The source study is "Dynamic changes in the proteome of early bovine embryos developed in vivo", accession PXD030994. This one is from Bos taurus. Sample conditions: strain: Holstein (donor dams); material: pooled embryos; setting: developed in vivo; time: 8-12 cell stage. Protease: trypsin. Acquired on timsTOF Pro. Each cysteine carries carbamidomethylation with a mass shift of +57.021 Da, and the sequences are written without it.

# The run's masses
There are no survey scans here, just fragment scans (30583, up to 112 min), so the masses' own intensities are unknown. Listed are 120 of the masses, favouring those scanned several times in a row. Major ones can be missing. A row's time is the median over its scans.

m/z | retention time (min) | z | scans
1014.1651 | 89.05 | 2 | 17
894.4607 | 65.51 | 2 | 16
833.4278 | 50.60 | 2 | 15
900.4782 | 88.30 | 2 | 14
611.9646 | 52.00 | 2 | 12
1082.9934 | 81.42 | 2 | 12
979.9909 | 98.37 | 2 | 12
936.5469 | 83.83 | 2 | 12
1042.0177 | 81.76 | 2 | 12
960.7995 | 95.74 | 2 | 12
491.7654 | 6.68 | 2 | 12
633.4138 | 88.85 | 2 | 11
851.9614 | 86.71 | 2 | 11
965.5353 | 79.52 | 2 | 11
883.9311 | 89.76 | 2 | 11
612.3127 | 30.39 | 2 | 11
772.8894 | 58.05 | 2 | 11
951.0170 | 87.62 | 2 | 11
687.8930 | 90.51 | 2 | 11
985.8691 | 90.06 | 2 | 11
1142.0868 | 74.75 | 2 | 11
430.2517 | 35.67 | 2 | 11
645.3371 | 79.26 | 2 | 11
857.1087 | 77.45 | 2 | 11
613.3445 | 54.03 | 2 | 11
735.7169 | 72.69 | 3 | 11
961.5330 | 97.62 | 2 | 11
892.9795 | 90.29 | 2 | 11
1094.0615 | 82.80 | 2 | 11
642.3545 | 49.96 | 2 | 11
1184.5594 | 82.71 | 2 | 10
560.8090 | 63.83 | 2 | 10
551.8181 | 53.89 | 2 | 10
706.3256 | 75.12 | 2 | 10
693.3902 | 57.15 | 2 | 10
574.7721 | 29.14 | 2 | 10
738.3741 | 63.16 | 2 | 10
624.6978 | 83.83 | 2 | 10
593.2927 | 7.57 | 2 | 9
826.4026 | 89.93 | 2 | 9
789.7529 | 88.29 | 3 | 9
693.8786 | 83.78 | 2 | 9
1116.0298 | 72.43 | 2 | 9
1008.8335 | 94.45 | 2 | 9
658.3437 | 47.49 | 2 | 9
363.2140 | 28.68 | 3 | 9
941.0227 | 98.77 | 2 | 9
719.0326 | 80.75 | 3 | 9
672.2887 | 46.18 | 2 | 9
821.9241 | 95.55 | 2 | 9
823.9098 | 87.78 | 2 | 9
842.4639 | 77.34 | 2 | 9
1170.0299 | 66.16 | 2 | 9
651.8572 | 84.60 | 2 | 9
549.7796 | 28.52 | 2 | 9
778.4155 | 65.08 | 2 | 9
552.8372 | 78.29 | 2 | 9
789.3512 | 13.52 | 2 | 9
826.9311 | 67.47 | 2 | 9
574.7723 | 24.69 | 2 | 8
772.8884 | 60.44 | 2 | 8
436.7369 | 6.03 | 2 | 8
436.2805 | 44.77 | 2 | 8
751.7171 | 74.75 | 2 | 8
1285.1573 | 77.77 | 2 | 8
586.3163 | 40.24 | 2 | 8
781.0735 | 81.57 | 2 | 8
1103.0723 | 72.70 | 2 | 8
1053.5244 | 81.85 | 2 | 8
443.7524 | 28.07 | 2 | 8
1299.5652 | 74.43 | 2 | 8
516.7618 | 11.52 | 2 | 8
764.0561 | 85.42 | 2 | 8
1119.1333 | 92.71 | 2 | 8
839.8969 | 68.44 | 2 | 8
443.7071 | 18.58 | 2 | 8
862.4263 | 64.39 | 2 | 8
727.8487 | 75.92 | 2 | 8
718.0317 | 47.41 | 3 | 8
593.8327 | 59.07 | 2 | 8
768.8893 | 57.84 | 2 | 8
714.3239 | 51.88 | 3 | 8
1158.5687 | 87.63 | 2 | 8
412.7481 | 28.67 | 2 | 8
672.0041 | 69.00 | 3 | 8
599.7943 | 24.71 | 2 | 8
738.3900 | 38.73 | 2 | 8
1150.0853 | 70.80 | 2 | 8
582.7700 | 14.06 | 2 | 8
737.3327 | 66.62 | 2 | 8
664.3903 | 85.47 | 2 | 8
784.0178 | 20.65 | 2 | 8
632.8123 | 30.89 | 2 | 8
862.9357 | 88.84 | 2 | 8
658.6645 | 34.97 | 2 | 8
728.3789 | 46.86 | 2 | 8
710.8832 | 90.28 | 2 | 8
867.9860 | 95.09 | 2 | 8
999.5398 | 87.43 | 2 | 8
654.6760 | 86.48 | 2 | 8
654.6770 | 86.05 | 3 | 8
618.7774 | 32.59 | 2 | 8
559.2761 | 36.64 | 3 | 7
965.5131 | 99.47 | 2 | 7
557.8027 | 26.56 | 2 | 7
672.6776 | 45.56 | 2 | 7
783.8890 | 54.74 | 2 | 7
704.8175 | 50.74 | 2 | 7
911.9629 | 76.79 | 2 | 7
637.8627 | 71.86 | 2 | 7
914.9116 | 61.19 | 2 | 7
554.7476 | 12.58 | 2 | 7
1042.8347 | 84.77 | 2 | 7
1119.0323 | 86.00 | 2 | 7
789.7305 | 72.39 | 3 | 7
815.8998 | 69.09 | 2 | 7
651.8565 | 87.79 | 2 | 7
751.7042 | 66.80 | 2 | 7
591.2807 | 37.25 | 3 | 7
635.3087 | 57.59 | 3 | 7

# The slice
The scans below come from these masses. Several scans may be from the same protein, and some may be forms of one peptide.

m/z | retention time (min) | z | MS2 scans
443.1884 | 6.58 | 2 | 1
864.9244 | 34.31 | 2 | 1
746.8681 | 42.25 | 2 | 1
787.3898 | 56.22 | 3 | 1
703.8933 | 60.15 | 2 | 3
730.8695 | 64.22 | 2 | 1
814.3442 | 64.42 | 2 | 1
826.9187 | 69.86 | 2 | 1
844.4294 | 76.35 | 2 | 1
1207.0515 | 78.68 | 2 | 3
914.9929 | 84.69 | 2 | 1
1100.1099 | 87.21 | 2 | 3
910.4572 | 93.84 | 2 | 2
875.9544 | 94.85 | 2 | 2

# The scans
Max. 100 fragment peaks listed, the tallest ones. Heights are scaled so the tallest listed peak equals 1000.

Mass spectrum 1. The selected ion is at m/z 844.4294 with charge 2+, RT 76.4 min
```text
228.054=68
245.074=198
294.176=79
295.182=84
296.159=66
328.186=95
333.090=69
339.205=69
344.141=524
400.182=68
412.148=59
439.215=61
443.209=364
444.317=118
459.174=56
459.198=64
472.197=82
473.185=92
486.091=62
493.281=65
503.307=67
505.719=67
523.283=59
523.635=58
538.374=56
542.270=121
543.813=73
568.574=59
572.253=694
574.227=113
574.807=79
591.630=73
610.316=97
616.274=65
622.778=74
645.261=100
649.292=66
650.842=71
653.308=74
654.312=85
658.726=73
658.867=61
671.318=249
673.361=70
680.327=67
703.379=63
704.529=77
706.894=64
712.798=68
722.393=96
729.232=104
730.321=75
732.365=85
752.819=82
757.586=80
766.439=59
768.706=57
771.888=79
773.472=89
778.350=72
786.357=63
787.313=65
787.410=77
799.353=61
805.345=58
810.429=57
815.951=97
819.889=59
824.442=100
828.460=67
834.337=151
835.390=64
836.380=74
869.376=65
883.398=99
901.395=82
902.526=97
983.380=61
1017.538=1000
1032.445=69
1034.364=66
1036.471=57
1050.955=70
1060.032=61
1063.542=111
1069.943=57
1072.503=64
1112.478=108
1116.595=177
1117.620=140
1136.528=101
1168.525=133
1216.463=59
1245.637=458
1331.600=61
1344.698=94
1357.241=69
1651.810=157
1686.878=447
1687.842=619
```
Assigned peaks: 245.07 = b2; 328.19 = EVV internal; 344.14 = b3; 443.21 = b4; 444.32 = y4; 473.19 = EVDE internal; 572.25 = b5; 653.31 = b6-H2O; 671.32 = b6; 722.39 = y13++; 773.47 = y7; 786.36 = b7; 902.53 = y8; 1017.54 = y9; 1116.60 = y10; 1245.64 = y11; 1344.70 = y12; 1687.84 = precursor
First choice: DEVVEVDEETVAILK (confident)
From: Arsenite methyltransferase (AS3MT, A0A3Q1N140)

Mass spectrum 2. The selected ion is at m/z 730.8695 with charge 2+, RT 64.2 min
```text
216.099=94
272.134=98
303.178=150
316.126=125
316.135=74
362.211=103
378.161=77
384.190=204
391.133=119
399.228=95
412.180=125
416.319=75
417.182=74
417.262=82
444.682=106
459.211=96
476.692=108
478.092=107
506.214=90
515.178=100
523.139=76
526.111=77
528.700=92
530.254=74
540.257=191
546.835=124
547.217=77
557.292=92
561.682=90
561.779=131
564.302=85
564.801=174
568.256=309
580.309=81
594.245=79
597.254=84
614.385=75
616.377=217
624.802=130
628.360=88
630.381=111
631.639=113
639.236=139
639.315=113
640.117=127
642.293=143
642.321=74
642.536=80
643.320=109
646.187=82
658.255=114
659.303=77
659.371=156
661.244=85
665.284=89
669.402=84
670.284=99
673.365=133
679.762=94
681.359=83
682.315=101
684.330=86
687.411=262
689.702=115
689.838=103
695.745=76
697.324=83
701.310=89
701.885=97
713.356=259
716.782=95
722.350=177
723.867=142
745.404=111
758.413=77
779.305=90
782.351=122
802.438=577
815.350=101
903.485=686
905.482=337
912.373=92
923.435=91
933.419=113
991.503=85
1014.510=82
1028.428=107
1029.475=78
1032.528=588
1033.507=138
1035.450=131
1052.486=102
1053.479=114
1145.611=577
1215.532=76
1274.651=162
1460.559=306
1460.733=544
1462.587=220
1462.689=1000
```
Assigned peaks: 303.18 = y2; 316.13 = b2; 564.30 = y10-H2O++; 564.80 = y10-NH3++; 616.38 = y5; 659.30 = b5; 669.40 = y6-H2O; 687.41 = y6; 722.35 = precursor-NH3++; 802.44 = y7; 903.49 = y8; 1014.51 = y9-H2O; 1032.53 = y9; 1145.61 = y10; 1274.65 = y11; 1460.73 = precursor
First choice: WELETDATVLQR (confident)
From: Histone RNA hairpin-binding protein (SLBP2, F1LKN1)

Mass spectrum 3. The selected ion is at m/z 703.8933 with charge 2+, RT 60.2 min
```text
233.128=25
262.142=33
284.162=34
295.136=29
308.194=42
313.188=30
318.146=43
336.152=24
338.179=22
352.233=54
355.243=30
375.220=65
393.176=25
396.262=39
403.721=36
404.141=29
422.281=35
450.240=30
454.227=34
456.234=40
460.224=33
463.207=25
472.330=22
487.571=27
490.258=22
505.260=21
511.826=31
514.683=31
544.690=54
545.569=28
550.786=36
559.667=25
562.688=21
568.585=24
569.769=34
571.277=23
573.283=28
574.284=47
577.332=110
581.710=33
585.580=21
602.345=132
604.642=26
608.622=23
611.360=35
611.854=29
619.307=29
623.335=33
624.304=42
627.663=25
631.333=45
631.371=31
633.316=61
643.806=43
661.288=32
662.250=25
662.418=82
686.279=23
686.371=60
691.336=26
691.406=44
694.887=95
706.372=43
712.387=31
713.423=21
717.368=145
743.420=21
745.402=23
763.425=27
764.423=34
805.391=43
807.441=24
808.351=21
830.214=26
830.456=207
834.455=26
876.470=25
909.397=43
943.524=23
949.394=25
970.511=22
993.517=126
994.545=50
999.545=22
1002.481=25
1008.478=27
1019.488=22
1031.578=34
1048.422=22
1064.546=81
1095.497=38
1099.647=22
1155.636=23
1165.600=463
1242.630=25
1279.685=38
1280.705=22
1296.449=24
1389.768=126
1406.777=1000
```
Assigned peaks: 262.14 = y2; 336.15 = TAY internal; 375.22 = y3; 396.26 = b4-H2O; 505.26 = YLDL internal; 577.33 = b5; 602.35 = y5; 631.33 = y11-NH3++; 694.89 = precursor-H2O++; 717.37 = y6; 830.46 = y7; 993.52 = y8; 1064.55 = y9; 1165.60 = y10; 1406.78 = precursor
First choice: KLTAYLDLNLDK (confident)
From: Integral membrane protein 2B (ITM2B, Q3T0P7)

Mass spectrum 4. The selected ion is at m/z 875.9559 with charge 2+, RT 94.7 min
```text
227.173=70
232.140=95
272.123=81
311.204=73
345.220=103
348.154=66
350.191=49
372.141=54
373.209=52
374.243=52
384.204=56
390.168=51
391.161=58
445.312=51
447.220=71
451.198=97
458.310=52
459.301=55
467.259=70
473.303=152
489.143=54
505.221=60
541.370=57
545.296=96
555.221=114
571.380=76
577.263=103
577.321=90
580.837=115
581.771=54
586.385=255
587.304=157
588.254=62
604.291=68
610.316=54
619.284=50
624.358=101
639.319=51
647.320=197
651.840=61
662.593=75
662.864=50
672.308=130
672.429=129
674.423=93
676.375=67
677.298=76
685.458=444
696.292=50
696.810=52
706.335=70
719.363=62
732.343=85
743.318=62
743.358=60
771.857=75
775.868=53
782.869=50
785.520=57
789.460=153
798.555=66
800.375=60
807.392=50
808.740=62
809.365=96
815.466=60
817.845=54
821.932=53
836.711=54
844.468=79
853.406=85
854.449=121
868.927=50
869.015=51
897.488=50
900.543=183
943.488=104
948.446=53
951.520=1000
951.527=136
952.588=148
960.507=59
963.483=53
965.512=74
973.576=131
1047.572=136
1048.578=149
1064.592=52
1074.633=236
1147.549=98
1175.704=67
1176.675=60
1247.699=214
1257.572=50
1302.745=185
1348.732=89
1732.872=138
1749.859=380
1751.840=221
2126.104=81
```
Assigned peaks: 232.14 = y2; 272.12 = b3; 345.22 = y3; 458.31 = y4; 580.84 = y10++; 624.36 = y11++; 672.43 = y6; 785.52 = y7; 900.54 = y8; 1047.57 = y9; 1048.58 = y9 isotope; 1247.70 = y11; 1348.73 = y12
First choice: EAAMTSLM[Oxidation]DLTLLLGR (fairly confident)
From: Tubulin-specific chaperone D (TBCD, Q28205)

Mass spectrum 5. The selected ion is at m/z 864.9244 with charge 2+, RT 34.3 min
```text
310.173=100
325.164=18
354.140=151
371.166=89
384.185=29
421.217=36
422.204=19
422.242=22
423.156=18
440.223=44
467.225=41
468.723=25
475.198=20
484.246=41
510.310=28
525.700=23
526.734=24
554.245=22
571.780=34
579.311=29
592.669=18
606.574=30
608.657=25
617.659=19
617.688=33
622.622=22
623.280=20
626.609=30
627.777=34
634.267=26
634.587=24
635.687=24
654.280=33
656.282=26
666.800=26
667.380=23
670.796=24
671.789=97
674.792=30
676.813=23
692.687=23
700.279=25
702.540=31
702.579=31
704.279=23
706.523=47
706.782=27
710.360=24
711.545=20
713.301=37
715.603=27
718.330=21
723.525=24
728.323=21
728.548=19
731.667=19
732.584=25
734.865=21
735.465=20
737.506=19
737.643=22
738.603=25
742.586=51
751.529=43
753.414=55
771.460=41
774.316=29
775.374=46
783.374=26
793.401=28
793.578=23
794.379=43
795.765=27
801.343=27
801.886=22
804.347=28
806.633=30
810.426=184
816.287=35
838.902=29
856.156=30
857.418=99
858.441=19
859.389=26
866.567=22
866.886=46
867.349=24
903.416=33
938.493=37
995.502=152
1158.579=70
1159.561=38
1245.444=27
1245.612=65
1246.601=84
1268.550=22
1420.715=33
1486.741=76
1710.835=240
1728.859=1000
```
Assigned peaks: 310.17 = y2; 354.14 = b3-NH3; 371.17 = b3; 467.23 = b4-NH3; 484.25 = b4; 554.25 = b5-NH3; 734.87 = y14-H2O++; 753.41 = y7; 793.40 = y8-NH3; 810.43 = y8; 938.49 = y9; 995.50 = y10; 1158.58 = y11; 1245.61 = y12; 1486.74 = y14
First choice: QNQISYGQGSGTVVYK (confident)
From: Olfactomedin 4 (OLFM4, F1MVJ8)

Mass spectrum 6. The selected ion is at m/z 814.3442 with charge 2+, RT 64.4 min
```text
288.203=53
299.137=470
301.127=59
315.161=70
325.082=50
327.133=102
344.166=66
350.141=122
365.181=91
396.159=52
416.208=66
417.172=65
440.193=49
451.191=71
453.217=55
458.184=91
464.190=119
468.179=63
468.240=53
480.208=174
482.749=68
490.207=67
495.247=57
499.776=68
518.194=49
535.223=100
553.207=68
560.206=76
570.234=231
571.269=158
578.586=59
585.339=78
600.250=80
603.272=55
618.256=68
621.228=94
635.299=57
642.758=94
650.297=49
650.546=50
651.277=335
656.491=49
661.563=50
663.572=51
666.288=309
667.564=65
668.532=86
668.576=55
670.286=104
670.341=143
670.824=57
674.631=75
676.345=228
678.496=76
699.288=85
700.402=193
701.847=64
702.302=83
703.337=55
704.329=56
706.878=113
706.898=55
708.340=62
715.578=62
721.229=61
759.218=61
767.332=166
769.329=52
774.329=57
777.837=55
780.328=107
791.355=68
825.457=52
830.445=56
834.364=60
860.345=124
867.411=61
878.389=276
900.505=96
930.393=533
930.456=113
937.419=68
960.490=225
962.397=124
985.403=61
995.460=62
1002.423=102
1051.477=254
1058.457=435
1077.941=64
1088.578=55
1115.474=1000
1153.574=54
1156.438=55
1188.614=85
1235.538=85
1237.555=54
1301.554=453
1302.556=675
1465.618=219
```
Assigned peaks: 299.14 = a2; 301.13 = WGG internal; 327.13 = b2; 365.18 = y3; 416.21 = y4-CH4SO; 451.19 = YTW internal; 464.19 = YWGG internal; 480.21 = y4; 570.23 = b4; 642.76 = y11-NH3++; 651.28 = y11++; 666.29 = y5; 703.34 = y6-CH4SO; 767.33 = y6; 930.39 = y7; 962.40 = b8; 1051.48 = y10-CH4SO; 1058.46 = y9; 1115.47 = y10; 1237.56 = y11-CH4SO; 1301.55 = y11; 1302.56 = y11 isotope
First choice: YYWGGAYTWDM[Oxidation]AK (confident)
From: Fibrinogen beta chain (FGB, P02676)

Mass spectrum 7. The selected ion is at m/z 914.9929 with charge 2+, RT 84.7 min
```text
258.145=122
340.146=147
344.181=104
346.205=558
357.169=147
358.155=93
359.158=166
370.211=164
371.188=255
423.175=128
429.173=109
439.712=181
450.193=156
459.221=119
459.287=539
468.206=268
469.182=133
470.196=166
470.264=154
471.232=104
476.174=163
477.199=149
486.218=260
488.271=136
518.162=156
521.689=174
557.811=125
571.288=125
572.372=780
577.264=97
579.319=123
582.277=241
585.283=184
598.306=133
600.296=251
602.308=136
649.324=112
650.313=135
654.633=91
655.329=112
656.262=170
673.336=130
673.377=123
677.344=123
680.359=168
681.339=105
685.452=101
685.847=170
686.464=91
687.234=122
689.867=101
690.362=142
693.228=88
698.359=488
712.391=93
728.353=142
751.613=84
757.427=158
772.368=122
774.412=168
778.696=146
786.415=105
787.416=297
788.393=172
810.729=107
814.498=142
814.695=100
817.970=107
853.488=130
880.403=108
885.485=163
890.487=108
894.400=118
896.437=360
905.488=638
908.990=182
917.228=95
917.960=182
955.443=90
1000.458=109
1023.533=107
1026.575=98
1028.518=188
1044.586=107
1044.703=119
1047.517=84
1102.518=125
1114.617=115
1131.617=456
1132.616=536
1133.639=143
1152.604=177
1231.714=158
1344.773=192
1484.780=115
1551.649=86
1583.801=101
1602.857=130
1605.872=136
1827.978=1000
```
Assigned peaks: 258.15 = y2-NH3; 340.15 = b3-NH3; 344.18 = TEL internal; 346.21 = y3; 358.16 = VEE internal; 459.29 = y4; 468.21 = b4-H2O; 486.22 = b4; 572.37 = y5; 582.28 = b5-NH3; 680.36 = b6-H2O; 681.34 = b6-NH3; 685.45 = y6; 698.36 = b6; 814.50 = y7; 896.44 = b8-H2O; 1026.58 = y9-H2O; 1044.59 = y9; 1131.62 = y10; 1132.62 = y10 isotope
First choice: QVEELVSETELLLAQK (confident)
From: Tektin-4 (TEKT4, Q2TA38)

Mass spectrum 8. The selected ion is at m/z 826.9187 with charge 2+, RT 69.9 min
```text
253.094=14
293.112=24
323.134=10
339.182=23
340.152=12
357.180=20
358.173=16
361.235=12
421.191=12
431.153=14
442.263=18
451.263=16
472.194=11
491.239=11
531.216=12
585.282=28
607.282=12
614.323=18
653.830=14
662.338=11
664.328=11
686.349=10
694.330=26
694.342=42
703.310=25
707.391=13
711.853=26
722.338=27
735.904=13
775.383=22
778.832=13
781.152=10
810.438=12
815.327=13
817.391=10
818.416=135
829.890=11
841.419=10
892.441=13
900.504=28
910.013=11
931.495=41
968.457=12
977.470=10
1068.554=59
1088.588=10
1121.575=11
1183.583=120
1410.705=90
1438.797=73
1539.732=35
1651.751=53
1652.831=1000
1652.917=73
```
Assigned peaks: 340.15 = b3-NH3; 357.18 = b3; 451.26 = y3; 585.28 = b5; 614.32 = y4; 694.34 = a6; 722.34 = b6; 818.42 = y6; 892.44 = b8; 931.50 = y7; 1068.55 = y8; 1183.58 = y9; 1410.71 = y11; 1539.73 = y12; 1652.83 = precursor
First choice: IENIDHLGFYIYR (confident)
From: Integral membrane protein 2B (ITM2B, Q3T0P7)

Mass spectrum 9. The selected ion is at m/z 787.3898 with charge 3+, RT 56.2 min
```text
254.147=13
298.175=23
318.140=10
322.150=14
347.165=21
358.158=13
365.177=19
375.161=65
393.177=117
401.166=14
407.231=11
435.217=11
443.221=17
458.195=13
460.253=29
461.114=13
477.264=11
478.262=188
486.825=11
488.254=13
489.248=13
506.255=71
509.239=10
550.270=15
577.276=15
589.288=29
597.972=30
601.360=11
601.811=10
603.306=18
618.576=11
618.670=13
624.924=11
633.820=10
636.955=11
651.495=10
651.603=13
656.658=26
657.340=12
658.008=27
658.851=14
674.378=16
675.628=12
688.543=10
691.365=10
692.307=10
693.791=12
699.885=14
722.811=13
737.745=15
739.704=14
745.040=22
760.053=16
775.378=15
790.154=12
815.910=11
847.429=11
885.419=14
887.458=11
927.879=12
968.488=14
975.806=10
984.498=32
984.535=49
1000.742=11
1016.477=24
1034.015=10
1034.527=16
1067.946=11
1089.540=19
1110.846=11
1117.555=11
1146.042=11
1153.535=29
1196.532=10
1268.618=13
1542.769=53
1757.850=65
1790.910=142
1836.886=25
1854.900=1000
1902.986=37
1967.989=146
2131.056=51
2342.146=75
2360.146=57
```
Assigned peaks: 375.16 = b4-H2O; 393.18 = b4; 435.22 = y7-H2O++; 478.26 = a5; 488.25 = b5-H2O; 506.26 = b5; 577.28 = y9++; 601.81 = y10-CH4SO++; 603.31 = b6; 633.82 = y10++; 887.46 = y7; 984.50 = y16++; 1016.48 = y8; 1089.54 = y9-CH4SO; 1153.54 = y9; 1542.77 = y12; 1757.85 = b15; 1790.91 = y15-CH4SO; 1836.89 = y15-H2O; 1854.90 = y15; 1967.99 = y16; 2131.06 = y17; 2360.15 = precursor
First choice: AGTYLPQSYLIHEHM[Oxidation]VITDR (confident)
From: Integral membrane protein 2B (ITM2B, Q3T0P7)

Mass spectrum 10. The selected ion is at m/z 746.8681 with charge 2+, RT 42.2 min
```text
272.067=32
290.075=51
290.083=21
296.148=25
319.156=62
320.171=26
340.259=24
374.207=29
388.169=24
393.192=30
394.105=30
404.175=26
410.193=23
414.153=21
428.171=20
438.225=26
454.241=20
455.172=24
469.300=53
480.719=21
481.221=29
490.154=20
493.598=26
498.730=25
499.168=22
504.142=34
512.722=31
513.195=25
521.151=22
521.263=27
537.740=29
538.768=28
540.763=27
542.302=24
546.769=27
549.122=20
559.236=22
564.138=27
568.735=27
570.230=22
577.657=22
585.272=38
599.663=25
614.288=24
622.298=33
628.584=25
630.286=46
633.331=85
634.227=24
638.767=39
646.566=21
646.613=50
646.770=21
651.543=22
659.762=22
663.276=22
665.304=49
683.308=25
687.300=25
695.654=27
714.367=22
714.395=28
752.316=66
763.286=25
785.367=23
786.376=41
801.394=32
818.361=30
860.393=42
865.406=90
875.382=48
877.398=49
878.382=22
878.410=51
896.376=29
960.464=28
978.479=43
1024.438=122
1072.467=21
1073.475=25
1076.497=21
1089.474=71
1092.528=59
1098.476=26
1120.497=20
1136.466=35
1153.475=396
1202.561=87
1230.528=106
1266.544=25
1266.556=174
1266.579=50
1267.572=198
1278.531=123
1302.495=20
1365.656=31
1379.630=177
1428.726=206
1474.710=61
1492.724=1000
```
Assigned peaks: 319.16 = y3; 340.26 = b3; 469.30 = b4; 480.72 = y8-CH4SO++; 512.72 = y8++; 521.15 = EM[Oxidation]ED internal; 568.74 = y9-NH3++; 633.33 = y5; 665.30 = b11-NH3++; 860.39 = b7; 877.40 = y7; 1024.44 = y8; 1089.47 = y9-CH4SO; 1136.47 = y9-NH3; 1153.48 = y9; 1202.56 = y10-CH4SO; 1266.56 = y10; 1379.63 = y11; 1492.72 = precursor
First choice: LLIEM[Oxidation]EDWKGDK (confident)
From: Fibrinogen beta chain (FGB, P02676)
Further peaks fit a co-eluting peptide: ECLNLLNDM[Oxidation]TQK/2 at m/z 747.85, with 630.29 = b5; 752.32 = y6; 865.41 = y7; 978.48 = y8; 1092.53 = y9

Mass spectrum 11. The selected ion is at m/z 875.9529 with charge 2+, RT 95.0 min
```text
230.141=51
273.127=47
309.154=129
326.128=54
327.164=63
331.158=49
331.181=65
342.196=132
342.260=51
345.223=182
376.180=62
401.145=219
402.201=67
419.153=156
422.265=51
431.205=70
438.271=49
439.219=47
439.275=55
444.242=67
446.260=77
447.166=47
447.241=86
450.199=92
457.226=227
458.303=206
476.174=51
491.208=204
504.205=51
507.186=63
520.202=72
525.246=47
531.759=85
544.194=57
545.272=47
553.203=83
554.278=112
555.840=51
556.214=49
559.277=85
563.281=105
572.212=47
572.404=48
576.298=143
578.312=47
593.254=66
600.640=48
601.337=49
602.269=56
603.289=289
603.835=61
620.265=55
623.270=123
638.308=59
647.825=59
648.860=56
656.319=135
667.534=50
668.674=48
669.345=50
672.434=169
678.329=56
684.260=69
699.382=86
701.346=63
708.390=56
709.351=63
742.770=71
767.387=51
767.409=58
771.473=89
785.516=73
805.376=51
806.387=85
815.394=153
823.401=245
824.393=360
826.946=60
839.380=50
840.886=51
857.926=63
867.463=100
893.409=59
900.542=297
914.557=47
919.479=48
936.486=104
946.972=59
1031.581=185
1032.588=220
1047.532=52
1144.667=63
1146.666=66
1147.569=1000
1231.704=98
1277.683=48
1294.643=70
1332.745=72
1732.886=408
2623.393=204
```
Same precursor as scan 4 and at about the same time. A modification may sit on another residue here, which would move the fragments between the two sites. Recurring here: scan 4's y3, y4, y6, y7 and y8.
Assigned peaks: 345.22 = y3; 401.15 = b4-H2O; 419.15 = b4; 458.30 = y4; 520.20 = b5; 656.32 = b7-CH4SO; 672.43 = y6; 785.52 = y7; 900.54 = y8; 1031.58 = y9; 1032.59 = y9 isotope; 1144.67 = y10; 1231.70 = y11; 1332.75 = y12
First choice: EAAM[Oxidation]TSLMDLTLLLGR (confident)
From: Tubulin-specific chaperone D (TBCD, Q28205)
Further peaks fit a co-eluting peptide: LDLDFPNLPYLMDGK/2 at m/z 875.93, with 342.20 = b3; 450.20 = y4; 457.23 = b4; 563.28 = y5; 701.35 = b6; 1147.57 = y10; 1294.64 = y11

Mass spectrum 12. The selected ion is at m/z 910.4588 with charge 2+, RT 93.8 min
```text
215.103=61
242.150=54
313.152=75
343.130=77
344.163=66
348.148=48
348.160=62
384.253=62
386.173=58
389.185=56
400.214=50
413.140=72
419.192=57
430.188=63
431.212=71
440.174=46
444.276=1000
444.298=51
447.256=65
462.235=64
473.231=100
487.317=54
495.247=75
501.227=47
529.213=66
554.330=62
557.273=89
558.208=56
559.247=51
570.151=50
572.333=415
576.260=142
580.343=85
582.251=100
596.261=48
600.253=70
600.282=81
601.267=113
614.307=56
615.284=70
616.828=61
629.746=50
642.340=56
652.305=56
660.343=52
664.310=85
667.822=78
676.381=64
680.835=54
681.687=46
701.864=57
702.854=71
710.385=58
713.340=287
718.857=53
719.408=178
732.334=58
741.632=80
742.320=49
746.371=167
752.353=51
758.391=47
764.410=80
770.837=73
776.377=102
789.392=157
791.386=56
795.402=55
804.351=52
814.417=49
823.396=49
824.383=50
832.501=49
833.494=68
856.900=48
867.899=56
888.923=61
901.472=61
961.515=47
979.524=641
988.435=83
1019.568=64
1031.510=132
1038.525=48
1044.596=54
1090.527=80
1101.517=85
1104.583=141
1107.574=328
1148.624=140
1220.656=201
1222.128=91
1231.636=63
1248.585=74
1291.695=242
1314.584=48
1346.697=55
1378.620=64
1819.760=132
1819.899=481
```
Assigned peaks: 215.10 = b2; 242.15 = LQ internal; 389.19 = LQM[Oxidation] internal; 444.28 = y4; 501.23 = a5; 529.21 = b5; 554.33 = y5-H2O; 572.33 = y5; 582.25 = b6-H2O; 600.25 = b6; 701.86 = y12-NH3++; 710.39 = y12++; 713.34 = b7; 719.41 = y6; 823.40 = b8-H2O; 824.38 = b8-NH3; 832.50 = y7; 901.47 = precursor-H2O++; 961.52 = y8-H2O; 979.52 = y8; 988.44 = b9; 1101.52 = b10; 1107.57 = y9; 1220.66 = y10; 1248.59 = b11; 1291.70 = y11
First choice: DVADQALQM[Oxidation]LFQPLSK (confident)
From: PAT1 homolog 2 (PATL2, A0AAA9TDV4)

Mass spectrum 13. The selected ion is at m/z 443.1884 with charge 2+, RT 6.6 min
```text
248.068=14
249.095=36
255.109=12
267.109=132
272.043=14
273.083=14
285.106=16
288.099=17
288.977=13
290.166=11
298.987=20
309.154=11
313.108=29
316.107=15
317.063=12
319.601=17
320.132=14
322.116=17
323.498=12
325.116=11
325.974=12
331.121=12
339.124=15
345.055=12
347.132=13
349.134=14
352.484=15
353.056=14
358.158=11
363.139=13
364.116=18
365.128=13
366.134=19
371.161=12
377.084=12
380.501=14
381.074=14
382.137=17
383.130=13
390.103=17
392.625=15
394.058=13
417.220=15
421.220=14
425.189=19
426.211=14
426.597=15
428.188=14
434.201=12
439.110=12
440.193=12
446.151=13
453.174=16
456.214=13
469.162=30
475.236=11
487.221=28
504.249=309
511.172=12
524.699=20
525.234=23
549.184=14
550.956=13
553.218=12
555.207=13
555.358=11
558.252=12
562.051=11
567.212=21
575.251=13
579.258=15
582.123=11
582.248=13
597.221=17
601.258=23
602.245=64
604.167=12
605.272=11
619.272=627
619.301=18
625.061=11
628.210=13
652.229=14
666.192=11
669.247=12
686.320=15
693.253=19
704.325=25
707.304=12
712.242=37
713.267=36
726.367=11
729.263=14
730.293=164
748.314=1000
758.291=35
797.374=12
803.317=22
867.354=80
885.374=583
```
Assigned peaks: 249.10 = b2-H2O; 267.11 = b2; 331.12 = DSQ internal; 347.13 = b6-H2O++; 364.12 = b3-H2O; 382.14 = b3; 417.22 = y3; 469.16 = b4; 487.22 = y4-NH3; 504.25 = y4; 597.22 = b5; 601.26 = y5-H2O; 602.25 = y5-NH3; 619.27 = y5; 693.25 = b6-H2O; 730.29 = y6-H2O; 748.31 = y6; 885.37 = precursor
First choice: HEDSQNR (confident)
From: Heat shock protein HSP 90-alpha (HSP90AA1, Q76LV2)

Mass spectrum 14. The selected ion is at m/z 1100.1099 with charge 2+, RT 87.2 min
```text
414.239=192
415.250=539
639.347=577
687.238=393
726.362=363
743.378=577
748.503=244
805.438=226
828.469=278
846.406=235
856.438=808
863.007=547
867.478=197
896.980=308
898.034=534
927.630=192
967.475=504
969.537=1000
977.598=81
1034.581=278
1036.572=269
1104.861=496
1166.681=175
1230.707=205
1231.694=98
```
Assigned peaks: 414.24 = y4; 639.35 = y6; 743.38 = b7; 898.03 = y18++; 969.54 = b9; 1034.58 = y10; 1230.71 = y12
First choice: EFQAGPLLLPVPAQVPQPAAR (fairly confident)
From: Coiled-coil domain-containing protein 22 (CCDC22, Q1RMI8)

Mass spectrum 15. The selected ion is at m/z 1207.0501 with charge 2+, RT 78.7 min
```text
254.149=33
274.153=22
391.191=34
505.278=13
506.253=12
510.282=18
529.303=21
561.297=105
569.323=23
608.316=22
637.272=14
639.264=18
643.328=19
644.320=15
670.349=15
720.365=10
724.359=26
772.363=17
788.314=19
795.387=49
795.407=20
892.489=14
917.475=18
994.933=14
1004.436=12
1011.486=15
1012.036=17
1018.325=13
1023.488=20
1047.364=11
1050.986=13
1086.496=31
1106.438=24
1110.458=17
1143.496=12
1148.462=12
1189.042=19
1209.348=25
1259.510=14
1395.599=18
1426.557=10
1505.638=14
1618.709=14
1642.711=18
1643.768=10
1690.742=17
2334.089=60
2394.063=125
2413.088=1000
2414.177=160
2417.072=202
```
Assigned peaks: 391.19 = y3; 561.30 = y5; 643.33 = b6; 724.36 = y6; 772.36 = b7; 795.41 = y7; 1259.51 = b11-H2O; 1505.64 = b13; 1618.71 = b14; 2413.09 = precursor
First choice: LEAITDEENDM[Oxidation]LDLAYGLTDR (fairly confident)
From: Adrenodoxin, mitochondrial (FDX1, P00257)

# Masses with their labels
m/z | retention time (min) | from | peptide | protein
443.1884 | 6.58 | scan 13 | HEDSQNR | HSP90AA1
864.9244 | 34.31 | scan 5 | QNQISYGQGSGTVVYK | OLFM4
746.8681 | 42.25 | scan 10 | LLIEM[Oxidation]EDWKGDK | FGB
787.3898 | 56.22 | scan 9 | AGTYLPQSYLIHEHM[Oxidation]VITDR | ITM2B
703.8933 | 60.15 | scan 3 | KLTAYLDLNLDK | ITM2B
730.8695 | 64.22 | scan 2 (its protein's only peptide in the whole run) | WELETDATVLQR | SLBP2 (rests on one peptide)
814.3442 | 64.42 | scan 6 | YYWGGAYTWDM[Oxidation]AK | FGB
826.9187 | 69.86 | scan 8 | IENIDHLGFYIYR | ITM2B
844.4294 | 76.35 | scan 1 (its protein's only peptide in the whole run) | DEVVEVDEETVAILK | AS3MT (rests on one peptide)
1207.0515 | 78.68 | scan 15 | LEAITDEENDM[Oxidation]LDLAYGLTDR | FDX1
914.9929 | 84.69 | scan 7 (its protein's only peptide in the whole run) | QVEELVSETELLLAQK | TEKT4 (rests on one peptide)
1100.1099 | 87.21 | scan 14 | EFQAGPLLLPVPAQVPQPAAR | CCDC22
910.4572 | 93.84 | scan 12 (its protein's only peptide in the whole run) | DVADQALQM[Oxidation]LFQPLSK | PATL2 (rests on one peptide)
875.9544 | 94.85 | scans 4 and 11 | EAAM[Oxidation]TSLMDLTLLLGR | TBCD

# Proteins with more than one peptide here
- Scans 3, 8 and 9: 3 peptides of Integral membrane protein 2B (ITM2B, Q3T0P7). These scans cover residues 152-163 and 189-221 of its 266 residues.
- Scans 6 and 10: 2 peptides of Fibrinogen beta chain (FGB, P02676). These scans cover residues 317-328 and 423-435 of its 468 residues.